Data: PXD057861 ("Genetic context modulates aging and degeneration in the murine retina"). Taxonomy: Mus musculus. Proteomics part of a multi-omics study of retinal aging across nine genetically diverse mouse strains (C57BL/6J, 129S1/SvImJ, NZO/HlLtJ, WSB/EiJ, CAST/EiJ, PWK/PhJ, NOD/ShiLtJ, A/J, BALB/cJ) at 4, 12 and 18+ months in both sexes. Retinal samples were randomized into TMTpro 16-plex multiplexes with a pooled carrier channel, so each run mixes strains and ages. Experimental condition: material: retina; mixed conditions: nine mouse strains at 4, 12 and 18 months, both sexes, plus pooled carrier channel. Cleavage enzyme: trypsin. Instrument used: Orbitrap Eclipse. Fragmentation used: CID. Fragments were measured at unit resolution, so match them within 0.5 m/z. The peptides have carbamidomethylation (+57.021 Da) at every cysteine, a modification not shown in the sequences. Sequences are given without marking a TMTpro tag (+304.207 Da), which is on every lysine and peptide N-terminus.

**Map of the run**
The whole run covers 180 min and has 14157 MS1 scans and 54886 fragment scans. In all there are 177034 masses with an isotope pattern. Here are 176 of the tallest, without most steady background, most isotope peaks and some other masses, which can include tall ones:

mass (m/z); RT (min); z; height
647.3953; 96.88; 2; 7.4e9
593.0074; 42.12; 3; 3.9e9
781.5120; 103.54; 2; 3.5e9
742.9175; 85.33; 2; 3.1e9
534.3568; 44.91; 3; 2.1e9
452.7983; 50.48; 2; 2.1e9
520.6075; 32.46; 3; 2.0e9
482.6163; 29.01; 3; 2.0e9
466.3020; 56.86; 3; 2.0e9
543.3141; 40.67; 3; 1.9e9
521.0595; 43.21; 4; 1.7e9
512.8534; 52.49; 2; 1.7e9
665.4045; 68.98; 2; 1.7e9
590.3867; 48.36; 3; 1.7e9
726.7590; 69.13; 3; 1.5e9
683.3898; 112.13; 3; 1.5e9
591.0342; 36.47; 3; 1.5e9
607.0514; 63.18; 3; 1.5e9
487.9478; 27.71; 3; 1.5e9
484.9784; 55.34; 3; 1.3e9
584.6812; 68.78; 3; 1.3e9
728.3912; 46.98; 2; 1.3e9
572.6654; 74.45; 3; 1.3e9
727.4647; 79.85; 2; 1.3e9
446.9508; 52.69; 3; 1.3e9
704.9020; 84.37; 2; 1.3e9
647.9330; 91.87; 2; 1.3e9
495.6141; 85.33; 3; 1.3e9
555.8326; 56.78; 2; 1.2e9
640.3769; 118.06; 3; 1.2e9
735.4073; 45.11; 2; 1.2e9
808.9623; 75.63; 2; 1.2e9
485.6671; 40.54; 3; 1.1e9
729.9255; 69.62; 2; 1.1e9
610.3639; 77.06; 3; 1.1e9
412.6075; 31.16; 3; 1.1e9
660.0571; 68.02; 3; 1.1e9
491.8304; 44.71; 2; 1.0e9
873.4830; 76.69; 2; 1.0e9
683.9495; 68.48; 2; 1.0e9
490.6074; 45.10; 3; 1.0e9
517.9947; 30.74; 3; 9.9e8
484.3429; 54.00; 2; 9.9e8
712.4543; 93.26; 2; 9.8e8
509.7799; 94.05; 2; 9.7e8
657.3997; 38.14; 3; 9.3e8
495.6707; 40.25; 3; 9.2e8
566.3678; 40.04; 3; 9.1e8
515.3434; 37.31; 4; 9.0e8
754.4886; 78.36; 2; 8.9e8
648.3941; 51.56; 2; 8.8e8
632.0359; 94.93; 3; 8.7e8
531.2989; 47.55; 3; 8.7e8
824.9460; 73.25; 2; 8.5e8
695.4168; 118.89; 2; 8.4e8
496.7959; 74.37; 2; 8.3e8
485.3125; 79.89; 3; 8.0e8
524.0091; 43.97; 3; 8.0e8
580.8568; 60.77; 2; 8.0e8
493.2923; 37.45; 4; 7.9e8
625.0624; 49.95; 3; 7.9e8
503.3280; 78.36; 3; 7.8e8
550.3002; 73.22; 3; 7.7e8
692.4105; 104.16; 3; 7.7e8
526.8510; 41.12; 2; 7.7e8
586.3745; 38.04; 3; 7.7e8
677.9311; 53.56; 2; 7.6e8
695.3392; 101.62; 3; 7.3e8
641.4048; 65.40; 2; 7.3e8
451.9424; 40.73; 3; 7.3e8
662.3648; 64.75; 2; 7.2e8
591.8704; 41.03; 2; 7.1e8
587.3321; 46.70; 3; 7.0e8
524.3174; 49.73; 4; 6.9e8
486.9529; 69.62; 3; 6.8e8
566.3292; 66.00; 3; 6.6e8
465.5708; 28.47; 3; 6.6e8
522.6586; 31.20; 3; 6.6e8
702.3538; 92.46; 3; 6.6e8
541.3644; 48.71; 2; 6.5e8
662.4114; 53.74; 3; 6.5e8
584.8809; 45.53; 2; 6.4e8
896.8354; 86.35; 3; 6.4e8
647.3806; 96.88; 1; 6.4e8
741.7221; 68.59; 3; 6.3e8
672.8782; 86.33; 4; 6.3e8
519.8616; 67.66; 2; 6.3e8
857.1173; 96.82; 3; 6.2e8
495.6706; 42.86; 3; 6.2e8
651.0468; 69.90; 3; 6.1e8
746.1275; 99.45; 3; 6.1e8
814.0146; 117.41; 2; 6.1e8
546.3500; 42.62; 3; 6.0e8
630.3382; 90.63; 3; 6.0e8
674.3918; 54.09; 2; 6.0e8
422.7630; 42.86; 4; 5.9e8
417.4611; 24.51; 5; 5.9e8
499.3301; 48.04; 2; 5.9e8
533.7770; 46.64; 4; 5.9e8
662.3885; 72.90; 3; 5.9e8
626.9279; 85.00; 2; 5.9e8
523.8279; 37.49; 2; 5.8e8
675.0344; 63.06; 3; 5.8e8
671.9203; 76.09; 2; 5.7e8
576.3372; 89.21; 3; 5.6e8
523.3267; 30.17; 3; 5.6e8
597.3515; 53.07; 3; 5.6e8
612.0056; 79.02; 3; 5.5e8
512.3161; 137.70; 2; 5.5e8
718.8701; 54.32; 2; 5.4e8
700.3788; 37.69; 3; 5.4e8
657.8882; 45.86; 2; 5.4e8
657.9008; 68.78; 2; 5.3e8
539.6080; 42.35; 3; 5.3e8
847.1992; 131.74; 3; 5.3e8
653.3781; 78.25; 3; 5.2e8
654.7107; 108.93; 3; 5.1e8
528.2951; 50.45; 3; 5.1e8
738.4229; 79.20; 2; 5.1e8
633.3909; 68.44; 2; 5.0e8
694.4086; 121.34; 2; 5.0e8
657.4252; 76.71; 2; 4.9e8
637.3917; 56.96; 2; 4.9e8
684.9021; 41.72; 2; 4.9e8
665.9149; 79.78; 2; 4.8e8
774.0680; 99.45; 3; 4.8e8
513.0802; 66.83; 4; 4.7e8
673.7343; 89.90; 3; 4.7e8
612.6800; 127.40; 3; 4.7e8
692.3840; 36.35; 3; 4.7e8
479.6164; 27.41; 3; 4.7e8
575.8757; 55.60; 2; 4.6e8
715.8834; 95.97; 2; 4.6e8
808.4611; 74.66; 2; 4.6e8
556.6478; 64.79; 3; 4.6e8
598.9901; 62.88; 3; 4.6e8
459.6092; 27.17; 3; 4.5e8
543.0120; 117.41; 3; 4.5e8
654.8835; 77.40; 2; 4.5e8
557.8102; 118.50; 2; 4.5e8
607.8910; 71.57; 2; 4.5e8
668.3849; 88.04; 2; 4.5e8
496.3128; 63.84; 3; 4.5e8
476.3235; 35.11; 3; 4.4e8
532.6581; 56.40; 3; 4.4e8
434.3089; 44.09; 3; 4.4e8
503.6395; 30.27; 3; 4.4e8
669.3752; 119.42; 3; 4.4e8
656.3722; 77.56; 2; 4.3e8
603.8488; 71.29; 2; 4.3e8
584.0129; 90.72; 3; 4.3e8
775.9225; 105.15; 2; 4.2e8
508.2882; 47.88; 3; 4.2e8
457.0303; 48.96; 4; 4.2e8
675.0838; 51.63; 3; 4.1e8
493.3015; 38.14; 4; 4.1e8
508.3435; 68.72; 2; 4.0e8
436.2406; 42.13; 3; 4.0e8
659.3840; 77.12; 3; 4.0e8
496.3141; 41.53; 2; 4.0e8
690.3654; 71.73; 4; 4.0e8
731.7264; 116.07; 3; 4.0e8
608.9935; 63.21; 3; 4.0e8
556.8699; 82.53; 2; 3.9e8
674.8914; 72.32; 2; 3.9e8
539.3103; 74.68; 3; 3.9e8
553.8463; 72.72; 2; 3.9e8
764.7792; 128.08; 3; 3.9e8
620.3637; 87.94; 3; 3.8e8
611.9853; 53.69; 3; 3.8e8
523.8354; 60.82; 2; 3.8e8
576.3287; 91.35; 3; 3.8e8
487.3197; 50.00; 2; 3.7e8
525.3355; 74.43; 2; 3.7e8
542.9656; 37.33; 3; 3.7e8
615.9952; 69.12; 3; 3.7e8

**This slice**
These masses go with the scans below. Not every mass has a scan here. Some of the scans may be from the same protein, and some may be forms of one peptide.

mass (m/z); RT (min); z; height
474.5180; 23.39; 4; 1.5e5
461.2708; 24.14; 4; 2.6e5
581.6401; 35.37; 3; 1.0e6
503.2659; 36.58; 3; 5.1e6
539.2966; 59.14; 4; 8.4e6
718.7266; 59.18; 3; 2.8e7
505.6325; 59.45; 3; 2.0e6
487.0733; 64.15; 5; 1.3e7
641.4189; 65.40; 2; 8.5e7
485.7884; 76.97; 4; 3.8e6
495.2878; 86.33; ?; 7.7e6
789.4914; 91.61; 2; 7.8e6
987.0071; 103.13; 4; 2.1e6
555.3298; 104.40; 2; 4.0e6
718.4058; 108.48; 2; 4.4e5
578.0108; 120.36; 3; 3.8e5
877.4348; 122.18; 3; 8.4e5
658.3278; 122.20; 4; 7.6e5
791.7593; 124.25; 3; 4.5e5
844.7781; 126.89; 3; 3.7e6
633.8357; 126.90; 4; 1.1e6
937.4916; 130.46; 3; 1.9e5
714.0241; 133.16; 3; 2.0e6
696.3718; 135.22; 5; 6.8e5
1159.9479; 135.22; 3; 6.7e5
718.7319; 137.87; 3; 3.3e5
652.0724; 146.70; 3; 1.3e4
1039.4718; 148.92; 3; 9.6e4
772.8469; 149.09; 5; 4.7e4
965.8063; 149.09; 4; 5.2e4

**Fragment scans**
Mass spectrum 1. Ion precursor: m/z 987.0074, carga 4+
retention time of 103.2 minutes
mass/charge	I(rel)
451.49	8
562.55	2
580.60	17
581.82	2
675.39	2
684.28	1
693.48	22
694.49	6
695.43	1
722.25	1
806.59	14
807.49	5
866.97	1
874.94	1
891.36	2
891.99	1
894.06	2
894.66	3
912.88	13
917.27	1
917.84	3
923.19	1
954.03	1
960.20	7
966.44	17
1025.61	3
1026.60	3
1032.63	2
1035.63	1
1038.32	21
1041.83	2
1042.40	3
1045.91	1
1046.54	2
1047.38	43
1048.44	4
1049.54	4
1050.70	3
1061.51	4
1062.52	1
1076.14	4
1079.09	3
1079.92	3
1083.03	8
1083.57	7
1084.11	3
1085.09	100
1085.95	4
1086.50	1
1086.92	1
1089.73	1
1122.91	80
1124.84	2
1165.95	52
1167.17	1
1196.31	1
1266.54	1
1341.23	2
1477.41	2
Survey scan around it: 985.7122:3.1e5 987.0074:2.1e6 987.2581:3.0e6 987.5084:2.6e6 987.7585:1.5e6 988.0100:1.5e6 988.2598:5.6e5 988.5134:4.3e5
Annotation:
y1	451.49
y3	693.48
y4	806.59
b26+++	1047.38
b27+++	1085.09
b28+++	1122.91
b29+++	1165.95
y24-H2O+++	1038.32
y2 or y7++	580.60
y3 isotope	694.49
y4 isotope	807.49
Best match: ADPGGLLRLGM(ox)DIMNHEVQSAMEESHILEK
Assignment confidence: low, 55%
Competing matches: MLNFVQNIQYYMMFEVMEPTWHILEK at M+2, very low, 5%

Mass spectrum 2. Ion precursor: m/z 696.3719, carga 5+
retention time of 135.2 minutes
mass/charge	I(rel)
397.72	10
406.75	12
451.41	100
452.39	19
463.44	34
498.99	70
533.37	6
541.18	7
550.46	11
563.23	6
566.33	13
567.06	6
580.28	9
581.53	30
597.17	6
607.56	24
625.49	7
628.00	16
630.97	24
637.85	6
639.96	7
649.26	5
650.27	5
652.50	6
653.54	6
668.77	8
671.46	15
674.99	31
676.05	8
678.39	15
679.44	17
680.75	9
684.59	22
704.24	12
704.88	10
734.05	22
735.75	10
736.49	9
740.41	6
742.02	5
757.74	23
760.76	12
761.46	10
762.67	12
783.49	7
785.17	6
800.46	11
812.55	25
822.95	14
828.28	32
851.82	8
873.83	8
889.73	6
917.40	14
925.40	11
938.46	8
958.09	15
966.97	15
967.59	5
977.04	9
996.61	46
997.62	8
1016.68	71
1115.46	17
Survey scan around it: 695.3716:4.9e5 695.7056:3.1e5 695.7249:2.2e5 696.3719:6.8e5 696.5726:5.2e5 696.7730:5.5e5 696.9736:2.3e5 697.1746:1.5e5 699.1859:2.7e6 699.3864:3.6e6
Annotation:
y1	451.41
y2	550.46
y3	607.56
y4	736.49
y8++	628.00
y9++	684.59
y10++	734.05
y11++	783.49
b5	812.55
b6++	463.44
b7	996.61
b7++	498.99
y2-NH3	533.37
y1 isotope	452.39
b7 isotope	997.62
Best match: GSVTYIAPPGNYDASDVVLELEFEGVK
Assignment confidence: high, 99%

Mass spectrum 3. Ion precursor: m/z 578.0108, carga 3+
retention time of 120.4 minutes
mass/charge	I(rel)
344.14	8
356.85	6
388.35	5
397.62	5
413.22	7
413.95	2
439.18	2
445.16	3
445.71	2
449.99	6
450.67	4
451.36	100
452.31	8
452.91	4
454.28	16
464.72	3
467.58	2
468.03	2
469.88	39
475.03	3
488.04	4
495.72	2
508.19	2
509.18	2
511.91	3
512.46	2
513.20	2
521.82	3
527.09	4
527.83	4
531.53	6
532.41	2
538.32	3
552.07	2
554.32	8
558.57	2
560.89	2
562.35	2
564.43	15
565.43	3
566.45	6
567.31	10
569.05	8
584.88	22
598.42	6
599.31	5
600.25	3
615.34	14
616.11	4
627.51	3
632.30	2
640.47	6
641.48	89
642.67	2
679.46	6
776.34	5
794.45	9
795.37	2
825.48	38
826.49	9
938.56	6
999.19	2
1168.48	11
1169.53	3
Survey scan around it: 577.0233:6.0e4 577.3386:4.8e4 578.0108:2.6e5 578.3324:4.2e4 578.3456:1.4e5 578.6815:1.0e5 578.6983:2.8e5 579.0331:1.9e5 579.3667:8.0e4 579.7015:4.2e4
Annotation:
y1	451.36
y2	564.43
y3	679.46
y4	794.45
y5++	454.28
b2	615.34
b4	825.48
b4++	413.22
b5	938.56
b5++	469.88
b7	1168.48
b7++	584.88
b8++	641.48
y1 isotope	452.31
y2 isotope	565.43
y4 isotope	795.37
b4 isotope	826.49
b7 isotope	1169.53
Best match: YFPIIDDLK
Assignment confidence: high, 99%

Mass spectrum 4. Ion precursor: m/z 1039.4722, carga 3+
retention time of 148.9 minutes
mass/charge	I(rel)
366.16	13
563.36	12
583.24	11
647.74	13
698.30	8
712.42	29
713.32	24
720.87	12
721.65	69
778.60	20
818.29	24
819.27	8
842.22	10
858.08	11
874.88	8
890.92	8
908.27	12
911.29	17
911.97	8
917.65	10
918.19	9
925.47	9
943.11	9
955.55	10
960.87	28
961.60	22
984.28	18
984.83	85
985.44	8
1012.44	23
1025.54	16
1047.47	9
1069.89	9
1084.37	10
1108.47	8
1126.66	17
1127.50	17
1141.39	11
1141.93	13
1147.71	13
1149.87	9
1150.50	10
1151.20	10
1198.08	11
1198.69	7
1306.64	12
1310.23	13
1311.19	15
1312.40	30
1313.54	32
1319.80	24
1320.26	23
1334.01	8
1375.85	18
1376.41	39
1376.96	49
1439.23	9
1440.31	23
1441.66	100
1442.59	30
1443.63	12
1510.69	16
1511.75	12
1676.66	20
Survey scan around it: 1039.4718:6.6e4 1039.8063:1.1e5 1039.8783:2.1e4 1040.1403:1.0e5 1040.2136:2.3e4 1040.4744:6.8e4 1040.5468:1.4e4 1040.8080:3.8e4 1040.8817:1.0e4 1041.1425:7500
Annotation:
y3	366.16
y7	818.29
b6	911.29
b7	1025.54
b9	1312.40
b10	1441.66
b15++	1012.44
b16++	1069.89
b17++	1149.87
b18++	1198.69
b20++	1319.80
b21++	1376.41
b8-H2O	1108.47
y6 or b10++	721.65
y7 isotope	819.27
b10 isotope	1442.59
Best match: GFTDADNTWEPEENLDCPELIEAF
Assignment confidence: fairly high, 90%

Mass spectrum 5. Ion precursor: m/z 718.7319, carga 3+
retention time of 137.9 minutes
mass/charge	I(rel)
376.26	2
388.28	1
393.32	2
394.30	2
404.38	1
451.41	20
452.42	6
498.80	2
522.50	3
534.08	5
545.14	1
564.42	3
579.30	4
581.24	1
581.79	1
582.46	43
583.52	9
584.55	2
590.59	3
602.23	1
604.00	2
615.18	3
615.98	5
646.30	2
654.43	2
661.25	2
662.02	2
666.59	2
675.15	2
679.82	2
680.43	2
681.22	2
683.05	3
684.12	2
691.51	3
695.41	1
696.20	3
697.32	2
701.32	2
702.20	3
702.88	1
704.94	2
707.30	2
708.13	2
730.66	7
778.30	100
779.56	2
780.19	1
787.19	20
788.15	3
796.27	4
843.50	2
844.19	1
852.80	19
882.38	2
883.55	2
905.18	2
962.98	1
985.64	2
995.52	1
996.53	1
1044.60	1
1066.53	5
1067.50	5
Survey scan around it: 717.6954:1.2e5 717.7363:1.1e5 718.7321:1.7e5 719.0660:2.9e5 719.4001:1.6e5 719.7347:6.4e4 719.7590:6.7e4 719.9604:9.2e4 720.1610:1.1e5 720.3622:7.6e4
Annotation:
y1	451.41
y2	582.46
b3	696.20
b4	882.38
b6	1066.53
b8++	679.82
b10++	787.19
b11++	852.80
b10-H2O++ or y4-H2O	778.30
y1 isotope	452.42
y2 isotope	583.52
Best match: LDYWLAYETIMK
Assignment confidence: high, 99%

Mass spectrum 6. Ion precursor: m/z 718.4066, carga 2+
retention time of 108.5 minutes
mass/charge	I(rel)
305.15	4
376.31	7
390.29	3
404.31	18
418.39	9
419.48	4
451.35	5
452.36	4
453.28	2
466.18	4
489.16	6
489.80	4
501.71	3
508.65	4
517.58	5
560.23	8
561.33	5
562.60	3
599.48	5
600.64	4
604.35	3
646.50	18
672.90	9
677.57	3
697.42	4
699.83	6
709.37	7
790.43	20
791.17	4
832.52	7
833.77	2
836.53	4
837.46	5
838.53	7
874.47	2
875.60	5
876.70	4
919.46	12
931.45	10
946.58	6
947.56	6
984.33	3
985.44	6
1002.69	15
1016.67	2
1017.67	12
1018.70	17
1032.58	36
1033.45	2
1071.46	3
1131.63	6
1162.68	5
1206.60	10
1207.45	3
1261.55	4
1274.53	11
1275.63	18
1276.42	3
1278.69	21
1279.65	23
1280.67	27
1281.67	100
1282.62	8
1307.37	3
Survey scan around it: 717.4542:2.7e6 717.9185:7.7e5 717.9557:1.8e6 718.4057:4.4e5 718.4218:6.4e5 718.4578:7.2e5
Annotation:
y5	604.35
y6	790.43
y7	919.46
y8	1032.58
b1	404.31
b3	646.50
b4	832.52
b5	931.45
b6	1002.69
b7	1162.68
a1	376.31
y8 isotope	1033.45
Best match: VLEWVACVR
Assignment confidence: high, 99%

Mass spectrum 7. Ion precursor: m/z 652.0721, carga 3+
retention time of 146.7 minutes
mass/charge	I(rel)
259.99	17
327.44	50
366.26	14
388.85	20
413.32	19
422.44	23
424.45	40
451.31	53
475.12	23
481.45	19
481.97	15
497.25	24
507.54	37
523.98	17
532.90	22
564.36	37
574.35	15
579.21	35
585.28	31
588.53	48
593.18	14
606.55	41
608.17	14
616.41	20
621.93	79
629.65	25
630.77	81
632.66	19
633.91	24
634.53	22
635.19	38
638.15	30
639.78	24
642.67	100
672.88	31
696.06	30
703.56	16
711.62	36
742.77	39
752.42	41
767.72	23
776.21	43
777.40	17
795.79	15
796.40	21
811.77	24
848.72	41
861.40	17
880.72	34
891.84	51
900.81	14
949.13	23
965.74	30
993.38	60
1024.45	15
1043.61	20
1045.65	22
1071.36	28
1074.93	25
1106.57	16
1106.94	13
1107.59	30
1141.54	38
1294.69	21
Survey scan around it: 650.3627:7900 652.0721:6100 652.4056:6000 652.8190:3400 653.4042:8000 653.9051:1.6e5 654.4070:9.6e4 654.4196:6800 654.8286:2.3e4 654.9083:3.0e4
Annotation:
y1	451.31
y2	564.36
y3	711.62
y4	848.72
y5++	481.45
y6	1074.93
b5	880.72
b6++	497.25
b7	1106.57
b9++	696.06
b3-H2O	634.53
a1	424.45
b10++ or y10++	752.42
Best match: FVTDLLLHFIK
Assignment confidence: high, 98%

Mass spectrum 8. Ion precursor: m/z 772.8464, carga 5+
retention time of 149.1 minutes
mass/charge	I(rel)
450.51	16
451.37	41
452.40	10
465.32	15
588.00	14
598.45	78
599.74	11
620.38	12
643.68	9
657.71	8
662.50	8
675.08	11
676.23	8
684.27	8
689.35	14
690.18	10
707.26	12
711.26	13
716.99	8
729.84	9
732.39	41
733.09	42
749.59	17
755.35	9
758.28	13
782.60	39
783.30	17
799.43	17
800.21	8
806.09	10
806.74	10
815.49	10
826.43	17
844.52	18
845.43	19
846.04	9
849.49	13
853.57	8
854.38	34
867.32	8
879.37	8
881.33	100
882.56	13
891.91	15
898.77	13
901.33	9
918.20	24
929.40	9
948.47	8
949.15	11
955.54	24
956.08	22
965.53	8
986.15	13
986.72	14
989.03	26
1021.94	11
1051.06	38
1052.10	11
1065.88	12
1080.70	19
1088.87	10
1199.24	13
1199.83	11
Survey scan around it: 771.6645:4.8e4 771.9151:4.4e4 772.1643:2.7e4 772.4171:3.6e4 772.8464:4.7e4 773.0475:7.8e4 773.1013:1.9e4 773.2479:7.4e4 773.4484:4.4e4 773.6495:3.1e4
Annotation:
y1	451.37
y2	598.45
y4	826.43
y16++	1051.06
y19++	1199.24
b4	689.35
b7++	675.08
b8++	732.39
b11++	881.33
b13++	986.15
y5-H2O	879.37
y1 isotope	452.40
Best match: TIVAINKDPEAPIFQVADYGIVADLFK
Assignment confidence: fairly high, 90%

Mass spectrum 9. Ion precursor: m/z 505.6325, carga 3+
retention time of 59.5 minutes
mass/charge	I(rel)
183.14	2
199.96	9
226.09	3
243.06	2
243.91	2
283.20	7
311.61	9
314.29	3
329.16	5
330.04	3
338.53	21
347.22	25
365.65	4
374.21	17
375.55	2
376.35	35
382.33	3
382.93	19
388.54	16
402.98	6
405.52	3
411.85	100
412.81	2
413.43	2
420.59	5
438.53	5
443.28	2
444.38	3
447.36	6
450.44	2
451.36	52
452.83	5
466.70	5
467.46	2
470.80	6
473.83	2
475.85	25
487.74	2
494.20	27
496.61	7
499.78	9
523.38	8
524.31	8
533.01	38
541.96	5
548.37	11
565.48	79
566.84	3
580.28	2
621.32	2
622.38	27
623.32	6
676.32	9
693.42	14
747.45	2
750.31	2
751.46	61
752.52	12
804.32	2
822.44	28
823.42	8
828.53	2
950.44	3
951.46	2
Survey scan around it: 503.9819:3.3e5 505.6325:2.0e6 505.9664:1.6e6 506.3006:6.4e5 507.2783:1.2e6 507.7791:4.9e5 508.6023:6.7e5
Annotation:
y1	451.36
y2	565.48
y2++	283.20
y3	693.42
y3++	347.22
y4++	382.93
y5++	447.36
b2	523.38
b3	622.38
b4	751.46
b5	822.44
b5++	411.85
b6	950.44
b6++	475.85
b7++	533.01
y2-NH3	548.37
y4-NH3	747.45
b4++ or b1	376.35
precursor-H2O+++	499.78
b3 isotope	623.32
b4 isotope	752.52
b5 isotope	823.42
b6 isotope	951.46
Best match: AFVEAQNK
Assignment confidence: high, 99%

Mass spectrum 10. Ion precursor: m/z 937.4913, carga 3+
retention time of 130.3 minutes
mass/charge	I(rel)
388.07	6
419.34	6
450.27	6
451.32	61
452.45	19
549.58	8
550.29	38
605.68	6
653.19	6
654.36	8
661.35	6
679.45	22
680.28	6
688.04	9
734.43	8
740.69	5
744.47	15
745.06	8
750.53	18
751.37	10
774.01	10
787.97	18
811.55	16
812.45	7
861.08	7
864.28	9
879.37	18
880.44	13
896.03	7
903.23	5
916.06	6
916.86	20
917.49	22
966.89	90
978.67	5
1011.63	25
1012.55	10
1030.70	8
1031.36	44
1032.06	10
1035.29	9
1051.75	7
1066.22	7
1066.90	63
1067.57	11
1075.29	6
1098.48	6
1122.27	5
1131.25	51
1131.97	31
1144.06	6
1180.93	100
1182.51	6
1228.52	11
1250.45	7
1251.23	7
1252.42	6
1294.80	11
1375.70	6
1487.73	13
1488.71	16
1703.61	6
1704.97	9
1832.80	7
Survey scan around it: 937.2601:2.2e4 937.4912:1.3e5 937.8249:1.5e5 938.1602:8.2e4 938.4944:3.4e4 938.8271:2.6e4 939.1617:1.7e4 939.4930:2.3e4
Annotation:
y1	451.32
y2	550.29
y3	679.45
y4	750.53
y5	879.37
y6	978.67
b1	419.34
b3	653.19
b5	811.55
b7	1011.63
b8	1098.48
b10++	688.04
b11	1487.73
b11++	744.47
b12++	787.97
b14	1832.80
b14++	916.86
b15++	966.89
b16++	1031.36
b17++	1066.90
b18++	1131.25
b19++	1180.93
y3-H2O	661.35
b18-H2O++	1122.27
y1 isotope	452.45
y3 isotope	680.28
y4 isotope	751.37
b5 isotope	812.45
b7 isotope	1012.55
Best match: NYASASLSEFLSEEVEAEVK
Assignment confidence: high, 99%

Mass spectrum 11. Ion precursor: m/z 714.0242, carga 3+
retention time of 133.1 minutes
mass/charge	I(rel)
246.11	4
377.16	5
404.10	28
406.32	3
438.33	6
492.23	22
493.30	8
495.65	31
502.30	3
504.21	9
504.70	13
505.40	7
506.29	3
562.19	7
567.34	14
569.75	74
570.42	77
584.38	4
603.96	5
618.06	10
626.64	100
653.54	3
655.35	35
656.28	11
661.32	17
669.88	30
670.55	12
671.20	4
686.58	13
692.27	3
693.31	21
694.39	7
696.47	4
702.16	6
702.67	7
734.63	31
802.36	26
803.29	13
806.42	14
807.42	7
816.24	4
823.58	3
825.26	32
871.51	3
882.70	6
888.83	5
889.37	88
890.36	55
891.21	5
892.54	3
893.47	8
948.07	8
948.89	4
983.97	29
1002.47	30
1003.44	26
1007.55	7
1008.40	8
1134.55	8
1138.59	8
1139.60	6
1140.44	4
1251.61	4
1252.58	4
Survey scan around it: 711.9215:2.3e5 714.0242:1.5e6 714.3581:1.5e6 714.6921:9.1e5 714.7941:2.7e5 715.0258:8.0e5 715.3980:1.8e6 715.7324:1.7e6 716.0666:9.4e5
Annotation:
y2	246.11
y3	377.16
y4	492.23
y5	655.35
y6	802.36
y7	889.37
y8	1002.47
y9++	567.34
b1	406.32
b4	693.31
b5	806.42
b6	893.47
b7	1007.55
b8	1138.59
b8++	569.75
b9	1251.61
b9++	626.64
b10++	669.88
b12++	825.26
b14++	948.07
b15++	983.97
b11-H2O++	734.63
b10-H2O++ or b10-NH3++	661.32
y4 isotope	493.30
y5 isotope	656.28
b4 isotope	694.39
y6 isotope	803.29
b5 isotope	807.42
y7 isotope	890.36
b8 isotope	1139.60
b9 isotope	1252.58
Best match: TVGMLSNMISFYDMAR
Assignment confidence: high, 99%

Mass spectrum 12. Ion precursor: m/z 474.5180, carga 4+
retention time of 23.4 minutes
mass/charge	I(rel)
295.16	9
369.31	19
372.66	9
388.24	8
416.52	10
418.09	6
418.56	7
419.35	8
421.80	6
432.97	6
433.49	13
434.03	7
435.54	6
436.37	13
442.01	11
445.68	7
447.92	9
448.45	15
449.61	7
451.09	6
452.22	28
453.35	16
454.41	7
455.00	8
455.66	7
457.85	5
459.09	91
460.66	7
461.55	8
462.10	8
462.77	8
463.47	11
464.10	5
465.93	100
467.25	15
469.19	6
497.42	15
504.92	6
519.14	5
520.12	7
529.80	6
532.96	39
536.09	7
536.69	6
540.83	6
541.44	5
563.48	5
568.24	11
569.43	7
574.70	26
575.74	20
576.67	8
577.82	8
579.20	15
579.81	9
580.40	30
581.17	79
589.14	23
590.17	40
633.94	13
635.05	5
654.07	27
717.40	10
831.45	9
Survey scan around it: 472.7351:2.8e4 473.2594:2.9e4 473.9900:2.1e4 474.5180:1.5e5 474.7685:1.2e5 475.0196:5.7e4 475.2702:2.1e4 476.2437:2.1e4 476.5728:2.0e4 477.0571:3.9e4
Annotation:
y3	452.22
y4	589.14
y4++	295.16
y5	717.40
y6	831.45
y6++	416.52
y9++	579.81
b1++	369.31
b2++	433.49
b3++	497.42
b4++	532.96
b5++	590.17
b6++	654.07
Best match: KQQANQHNYR
Assignment confidence: high, 99%

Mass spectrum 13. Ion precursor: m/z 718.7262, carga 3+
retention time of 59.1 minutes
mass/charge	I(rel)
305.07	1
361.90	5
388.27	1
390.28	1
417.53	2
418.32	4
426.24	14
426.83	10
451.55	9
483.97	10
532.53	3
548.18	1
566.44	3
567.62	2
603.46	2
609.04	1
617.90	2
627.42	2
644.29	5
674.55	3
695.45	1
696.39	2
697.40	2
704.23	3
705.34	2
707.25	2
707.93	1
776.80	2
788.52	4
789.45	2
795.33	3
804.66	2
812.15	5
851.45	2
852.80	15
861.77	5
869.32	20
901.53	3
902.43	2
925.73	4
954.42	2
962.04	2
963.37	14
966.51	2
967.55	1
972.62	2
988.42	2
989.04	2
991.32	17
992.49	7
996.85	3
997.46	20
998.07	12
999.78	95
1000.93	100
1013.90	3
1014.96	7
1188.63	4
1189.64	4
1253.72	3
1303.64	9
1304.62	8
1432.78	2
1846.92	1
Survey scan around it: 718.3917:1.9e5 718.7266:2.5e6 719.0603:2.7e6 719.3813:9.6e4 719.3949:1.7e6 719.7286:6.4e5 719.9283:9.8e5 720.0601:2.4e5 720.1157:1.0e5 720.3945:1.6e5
Annotation:
y2	566.44
y3++	361.90
y4	851.45
y4++	426.24
y5	966.51
y5++	483.97
y8	1253.72
y12++	812.15
y13++	869.32
b1	418.32
b3	603.46
b4	674.55
b5	788.52
b6	901.53
b7	972.62
b9	1188.63
b10	1303.64
b11	1432.78
b13++	852.80
b6++ or y1	451.55
b5 isotope	789.45
b6 isotope	902.43
y5 isotope	967.55
b9 isotope	1189.64
b10 isotope	1304.62
Best match: INAANIATDDERDK
Assignment confidence: high, 99%

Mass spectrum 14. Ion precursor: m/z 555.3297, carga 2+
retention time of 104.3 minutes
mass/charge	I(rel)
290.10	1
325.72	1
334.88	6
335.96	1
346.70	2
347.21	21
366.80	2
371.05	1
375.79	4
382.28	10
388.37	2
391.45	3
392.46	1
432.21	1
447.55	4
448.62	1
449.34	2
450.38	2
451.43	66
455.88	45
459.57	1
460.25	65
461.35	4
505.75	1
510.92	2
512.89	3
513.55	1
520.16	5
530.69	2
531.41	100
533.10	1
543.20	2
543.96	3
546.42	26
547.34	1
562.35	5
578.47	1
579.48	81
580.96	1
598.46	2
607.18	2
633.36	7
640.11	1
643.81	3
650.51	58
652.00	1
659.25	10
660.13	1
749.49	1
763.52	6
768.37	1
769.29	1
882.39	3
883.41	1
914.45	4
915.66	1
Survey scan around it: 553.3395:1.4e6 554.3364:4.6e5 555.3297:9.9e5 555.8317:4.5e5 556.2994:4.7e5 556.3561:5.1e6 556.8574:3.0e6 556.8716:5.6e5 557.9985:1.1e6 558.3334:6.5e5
Annotation: no ion series assigned
Best match: no confident match

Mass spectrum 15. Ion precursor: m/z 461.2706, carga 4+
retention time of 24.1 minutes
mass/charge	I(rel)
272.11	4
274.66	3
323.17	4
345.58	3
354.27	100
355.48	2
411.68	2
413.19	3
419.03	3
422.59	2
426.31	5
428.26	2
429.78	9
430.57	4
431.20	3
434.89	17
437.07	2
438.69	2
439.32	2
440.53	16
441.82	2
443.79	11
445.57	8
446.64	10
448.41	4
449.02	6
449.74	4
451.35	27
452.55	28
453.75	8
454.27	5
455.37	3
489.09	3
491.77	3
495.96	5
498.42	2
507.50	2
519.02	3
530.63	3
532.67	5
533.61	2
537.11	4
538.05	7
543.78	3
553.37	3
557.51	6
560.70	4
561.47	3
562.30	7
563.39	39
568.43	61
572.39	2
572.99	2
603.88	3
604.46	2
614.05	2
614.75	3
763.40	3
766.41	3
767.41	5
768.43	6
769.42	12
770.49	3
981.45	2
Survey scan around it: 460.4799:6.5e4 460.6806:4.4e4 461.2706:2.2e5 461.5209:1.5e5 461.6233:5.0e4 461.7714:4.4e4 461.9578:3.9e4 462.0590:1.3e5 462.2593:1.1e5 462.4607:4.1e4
Annotation:
y2	272.11
y3	428.26
y6++	354.27
y10++	553.37
b5++	568.43
y8-H2O++	451.35
Best match: KADPDAAHRPR
Assignment confidence: fairly high, 90%

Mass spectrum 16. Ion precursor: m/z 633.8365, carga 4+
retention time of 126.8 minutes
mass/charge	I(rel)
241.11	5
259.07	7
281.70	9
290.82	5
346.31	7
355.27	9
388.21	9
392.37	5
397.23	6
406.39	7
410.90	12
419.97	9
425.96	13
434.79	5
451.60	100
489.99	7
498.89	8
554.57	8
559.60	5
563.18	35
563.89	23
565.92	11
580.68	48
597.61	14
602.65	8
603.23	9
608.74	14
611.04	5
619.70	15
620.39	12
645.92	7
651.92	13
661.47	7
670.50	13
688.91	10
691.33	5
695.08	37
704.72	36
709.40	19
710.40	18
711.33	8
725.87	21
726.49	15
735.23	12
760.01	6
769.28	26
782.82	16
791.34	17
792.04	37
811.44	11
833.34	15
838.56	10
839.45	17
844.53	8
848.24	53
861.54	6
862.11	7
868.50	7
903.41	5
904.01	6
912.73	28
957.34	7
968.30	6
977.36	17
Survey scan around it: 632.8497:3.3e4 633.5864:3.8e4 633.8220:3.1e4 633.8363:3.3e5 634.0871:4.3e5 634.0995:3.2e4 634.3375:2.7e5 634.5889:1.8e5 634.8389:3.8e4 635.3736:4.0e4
Annotation:
y1	451.60
y2	580.68
y2++	290.82
y3	709.40
y4	838.56
y4++	419.97
y7++	597.61
y9++	704.72
y10++	769.28
y11++	833.34
y12++	861.54
b4	811.44
b5	868.50
b9++	670.50
b10++	735.23
b12++	848.24
b14++	977.36
b8-H2O++	611.04
b9-H2O++	661.47
Best match: FEETGQELTELLEEEK
Assignment confidence: high, 99%

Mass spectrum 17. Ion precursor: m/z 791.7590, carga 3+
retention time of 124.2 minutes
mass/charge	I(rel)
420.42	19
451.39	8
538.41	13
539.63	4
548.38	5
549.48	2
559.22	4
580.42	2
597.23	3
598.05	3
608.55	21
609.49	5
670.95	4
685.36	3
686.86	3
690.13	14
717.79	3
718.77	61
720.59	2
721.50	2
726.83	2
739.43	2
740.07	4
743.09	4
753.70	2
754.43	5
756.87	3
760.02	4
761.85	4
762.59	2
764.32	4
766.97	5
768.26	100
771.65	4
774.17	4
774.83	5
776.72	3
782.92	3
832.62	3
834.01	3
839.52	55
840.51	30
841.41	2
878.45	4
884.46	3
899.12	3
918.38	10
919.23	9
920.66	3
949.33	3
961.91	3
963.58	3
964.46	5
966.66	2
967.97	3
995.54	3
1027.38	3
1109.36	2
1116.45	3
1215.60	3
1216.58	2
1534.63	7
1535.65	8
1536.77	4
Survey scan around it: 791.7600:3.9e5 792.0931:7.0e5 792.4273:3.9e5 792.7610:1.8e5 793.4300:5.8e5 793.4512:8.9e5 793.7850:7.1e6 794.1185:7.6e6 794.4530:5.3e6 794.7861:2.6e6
Annotation:
y1	451.39
y2	538.41
y5	839.52
y7	995.54
y13++	884.46
b8	1215.60
b8++	608.55
b9++	690.13
b10++	718.77
b11++	768.26
b14++	918.38
y6-H2O	920.66
y5++ or b1	420.42
y5 isotope	840.51
b8 isotope	1216.58
Best match: DEGSYFLVYGVPGFSK
Assignment confidence: high, 99%

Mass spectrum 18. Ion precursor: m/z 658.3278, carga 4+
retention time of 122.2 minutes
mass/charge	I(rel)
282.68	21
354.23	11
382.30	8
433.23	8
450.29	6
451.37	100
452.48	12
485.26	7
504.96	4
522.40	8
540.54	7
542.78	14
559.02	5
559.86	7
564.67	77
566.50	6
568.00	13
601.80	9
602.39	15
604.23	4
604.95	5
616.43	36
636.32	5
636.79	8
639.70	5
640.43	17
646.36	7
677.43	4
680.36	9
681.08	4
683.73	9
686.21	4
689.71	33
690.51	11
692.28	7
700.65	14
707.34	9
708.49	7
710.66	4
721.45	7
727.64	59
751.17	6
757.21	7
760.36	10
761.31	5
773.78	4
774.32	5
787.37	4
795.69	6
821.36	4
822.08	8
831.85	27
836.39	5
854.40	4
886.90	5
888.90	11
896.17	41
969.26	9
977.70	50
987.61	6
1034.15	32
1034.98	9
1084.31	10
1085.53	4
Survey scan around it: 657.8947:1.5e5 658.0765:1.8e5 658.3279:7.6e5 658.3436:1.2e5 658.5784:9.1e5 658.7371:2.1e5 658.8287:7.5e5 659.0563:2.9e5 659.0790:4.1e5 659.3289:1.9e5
Annotation:
y1	451.37
y2++	282.68
y3	677.43
y8++	636.32
y9++	700.65
y10++	773.78
y12++	888.90
b3	707.34
b3++	354.23
b4	854.40
b6	1084.31
b6++	542.78
b7++	616.43
b8++	680.36
b9++	760.36
b10++	795.69
b12++	896.17
b13++	977.70
b14++	1034.15
y11++ or b11++	831.85
b5 or y5	969.26
y1 isotope	452.48
Best match: QNCFDDFQCAAEYLIK
Assignment confidence: high, 99%

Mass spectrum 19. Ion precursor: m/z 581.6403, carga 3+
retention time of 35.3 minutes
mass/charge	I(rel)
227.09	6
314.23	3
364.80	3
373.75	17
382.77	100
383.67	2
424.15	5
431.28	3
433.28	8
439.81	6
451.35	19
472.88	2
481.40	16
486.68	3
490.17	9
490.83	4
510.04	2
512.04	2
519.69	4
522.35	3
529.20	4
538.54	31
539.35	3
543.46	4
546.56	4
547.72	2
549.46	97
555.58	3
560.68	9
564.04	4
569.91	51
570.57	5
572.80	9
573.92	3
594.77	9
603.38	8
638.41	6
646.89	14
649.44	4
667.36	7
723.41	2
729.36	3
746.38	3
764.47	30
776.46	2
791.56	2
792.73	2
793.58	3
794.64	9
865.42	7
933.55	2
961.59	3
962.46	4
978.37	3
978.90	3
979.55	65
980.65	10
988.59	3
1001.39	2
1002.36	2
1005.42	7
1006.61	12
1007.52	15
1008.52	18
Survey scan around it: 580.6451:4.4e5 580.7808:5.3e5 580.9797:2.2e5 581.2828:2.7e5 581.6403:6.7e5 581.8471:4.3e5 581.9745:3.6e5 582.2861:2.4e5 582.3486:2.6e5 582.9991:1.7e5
Annotation:
y1	451.35
y3	667.36
y4	764.47
y5++	439.81
y6	979.55
b5	865.42
y4++ or b4++	382.77
b1 or b5++	433.28
b6-H2O++ or y6-H2O++	481.40
b6++ or y6++	490.17
y2 or b7++	538.54
b8-H2O++ or b8-NH3++	594.77
b9++ or y9-H2O++	646.89
y6 isotope	980.65
Best match: QSEDTNPESK
Assignment confidence: high, 99%

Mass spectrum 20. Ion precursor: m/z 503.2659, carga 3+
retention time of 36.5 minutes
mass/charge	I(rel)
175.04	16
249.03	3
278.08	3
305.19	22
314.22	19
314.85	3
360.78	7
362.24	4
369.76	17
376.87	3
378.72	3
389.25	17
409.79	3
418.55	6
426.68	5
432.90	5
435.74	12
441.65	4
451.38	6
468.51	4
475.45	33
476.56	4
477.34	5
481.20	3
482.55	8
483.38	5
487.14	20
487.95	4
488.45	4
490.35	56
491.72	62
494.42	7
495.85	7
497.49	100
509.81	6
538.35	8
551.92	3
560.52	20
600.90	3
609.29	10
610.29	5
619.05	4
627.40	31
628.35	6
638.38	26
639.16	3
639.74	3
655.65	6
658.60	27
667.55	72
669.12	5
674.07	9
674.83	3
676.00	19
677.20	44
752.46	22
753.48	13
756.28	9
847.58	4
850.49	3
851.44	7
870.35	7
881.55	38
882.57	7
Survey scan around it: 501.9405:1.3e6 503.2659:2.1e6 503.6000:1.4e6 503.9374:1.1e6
Annotation:
y1	175.04
y3	389.25
y4	490.35
y5	627.40
y5++	314.22
y6	756.28
y6++	378.72
y7	870.35
y7++	435.74
b1	362.24
b2	475.45
b3	638.38
b4	752.46
b5	881.55
b6++	509.81
b7++	560.52
b9++	667.55
y5-H2O++	305.19
y6-H2O++	369.76
b9-H2O++	658.60
precursor-H2O+++	497.49
b2 isotope	476.56
y5 isotope	628.35
b4 isotope	753.48
b5 isotope	882.57
Best match: GLYNEHTVDR
Assignment confidence: high, 99%

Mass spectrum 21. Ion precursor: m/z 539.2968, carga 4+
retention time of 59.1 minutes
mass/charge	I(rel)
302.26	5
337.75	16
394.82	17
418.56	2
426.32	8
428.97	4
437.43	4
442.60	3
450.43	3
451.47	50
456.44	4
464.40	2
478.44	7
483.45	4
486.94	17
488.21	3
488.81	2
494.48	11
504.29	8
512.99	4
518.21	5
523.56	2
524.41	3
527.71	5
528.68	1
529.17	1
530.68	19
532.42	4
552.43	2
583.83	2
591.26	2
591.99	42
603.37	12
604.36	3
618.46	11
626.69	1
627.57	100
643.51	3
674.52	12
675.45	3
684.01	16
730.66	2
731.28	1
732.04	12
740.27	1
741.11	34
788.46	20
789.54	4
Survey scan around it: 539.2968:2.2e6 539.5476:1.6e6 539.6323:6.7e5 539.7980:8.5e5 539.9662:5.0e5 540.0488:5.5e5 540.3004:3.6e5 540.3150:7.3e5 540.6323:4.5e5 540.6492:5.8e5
Same neutral mass as scan 13, in a different charge state and at about the same time. Recurring here: scan 13's b3, b4, b5 and y4++.
Annotation:
y1	451.47
y4++	426.32
y7++	591.99
y8++	627.57
y9++	684.01
y10++	741.11
y10+++	494.48
b2	532.42
b3	603.37
b4	674.52
b4++	337.75
b5	788.46
b7++	486.94
y8-H2O++	618.46
y10-H2O++	732.04
b3 isotope	604.36
b4 isotope	675.45
b5 isotope	789.54
Best match: INAANIATDDERDK
Assignment confidence: high, 99%

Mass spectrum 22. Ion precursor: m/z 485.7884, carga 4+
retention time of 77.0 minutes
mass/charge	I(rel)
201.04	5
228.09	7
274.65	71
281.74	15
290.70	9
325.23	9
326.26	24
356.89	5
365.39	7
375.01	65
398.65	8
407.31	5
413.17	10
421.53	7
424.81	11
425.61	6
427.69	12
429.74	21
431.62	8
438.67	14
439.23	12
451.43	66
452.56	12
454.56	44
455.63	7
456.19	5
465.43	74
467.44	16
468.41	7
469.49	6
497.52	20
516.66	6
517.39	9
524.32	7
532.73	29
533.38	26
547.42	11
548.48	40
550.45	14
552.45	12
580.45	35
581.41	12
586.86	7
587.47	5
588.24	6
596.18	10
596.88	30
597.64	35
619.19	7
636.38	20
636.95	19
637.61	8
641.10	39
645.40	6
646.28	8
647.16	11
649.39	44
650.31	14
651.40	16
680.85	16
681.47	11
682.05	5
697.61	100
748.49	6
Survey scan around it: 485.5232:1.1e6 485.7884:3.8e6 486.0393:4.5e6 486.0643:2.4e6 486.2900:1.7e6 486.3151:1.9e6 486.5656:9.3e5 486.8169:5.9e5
Annotation:
y1	451.43
y2	580.45
y3	651.40
y3++	326.26
y9++	596.88
b3	550.45
b4	649.39
b5	748.49
b7++	467.44
b9++	552.45
b10++	596.18
b11++	645.40
b12++	680.85
a2	465.43
y1 isotope	452.56
y2 isotope	581.41
b4 isotope	650.31
Best match: TSGVVQGVASVAEK
Assignment confidence: high, 99%

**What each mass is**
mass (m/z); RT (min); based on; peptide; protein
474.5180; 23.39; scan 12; KQQANQHNYR; Phip
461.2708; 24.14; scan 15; KADPDAAHRPR; Alkbh5
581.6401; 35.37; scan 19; QSEDTNPESK; Luc7l3
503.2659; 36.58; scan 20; GLYNEHTVDR; Alkbh5
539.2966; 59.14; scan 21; INAANIATDDERDK; Atp1b2
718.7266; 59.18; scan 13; INAANIATDDERDK; Atp1b2
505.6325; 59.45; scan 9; AFVEAQNK; Prep
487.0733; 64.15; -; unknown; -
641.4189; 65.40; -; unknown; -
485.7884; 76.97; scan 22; TSGVVQGVASVAEK; Sncb
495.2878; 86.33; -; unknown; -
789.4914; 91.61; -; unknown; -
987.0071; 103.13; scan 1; ADPGGLLRLGM(ox)DIMNHEVQSAMEESHILEK (uncertain); -
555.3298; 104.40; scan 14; unknown; -
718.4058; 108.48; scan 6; VLEWVACVR; Prep
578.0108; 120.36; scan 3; YFPIIDDLK; -
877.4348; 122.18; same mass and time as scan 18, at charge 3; QNCFDDFQCAAEYLIK; Prep
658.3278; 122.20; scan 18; QNCFDDFQCAAEYLIK; Prep
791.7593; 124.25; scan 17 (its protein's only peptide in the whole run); DEGSYFLVYGVPGFSK; Ache (rests on one peptide)
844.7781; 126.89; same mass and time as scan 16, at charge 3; FEETGQELTELLEEEK; Arl3
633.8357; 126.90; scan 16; FEETGQELTELLEEEK; Arl3
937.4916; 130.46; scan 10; NYASASLSEFLSEEVEAEVK; Nop58
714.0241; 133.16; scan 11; TVGMLSNMISFYDMAR; Atp6v1a
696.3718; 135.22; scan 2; GSVTYIAPPGNYDASDVVLELEFEGVK; Atp6v1a
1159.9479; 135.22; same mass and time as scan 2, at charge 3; GSVTYIAPPGNYDASDVVLELEFEGVK; Atp6v1a
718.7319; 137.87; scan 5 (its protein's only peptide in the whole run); LDYWLAYETIMK; Gulo (rests on one peptide)
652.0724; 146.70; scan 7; FVTDLLLHFIK; Phip
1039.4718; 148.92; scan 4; GFTDADNTWEPEENLDCPELIEAF; Cbx3
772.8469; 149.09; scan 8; TIVAINKDPEAPIFQVADYGIVADLFK; Etfa
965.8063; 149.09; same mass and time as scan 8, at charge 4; TIVAINKDPEAPIFQVADYGIVADLFK; Etfa

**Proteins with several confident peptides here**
- Scans 2 and 11: 2 peptides of V-type proton ATPase catalytic subunit A (Atp6v1a, P50516). These scans cover residues 174-200 and 537-552 of its 617 residues.
- Scans 6, 9 and 18: 3 peptides of Prolyl endopeptidase (Prep, Q9QUR6). These scans cover residues 41-48, 337-345 and 524-539 of its 710 residues.
- Scans 7 and 12: 2 peptides of PH-interacting protein (Phip, Q8VDD9). These scans cover residues 788-797 and 1251-1261 of its 1821 residues.
- Scans 15 and 20: 2 peptides of RNA demethylase ALKBH5 (Alkbh5, Q3TSG4). These scans cover residues 118-127 and 329-339 of its 395 residues.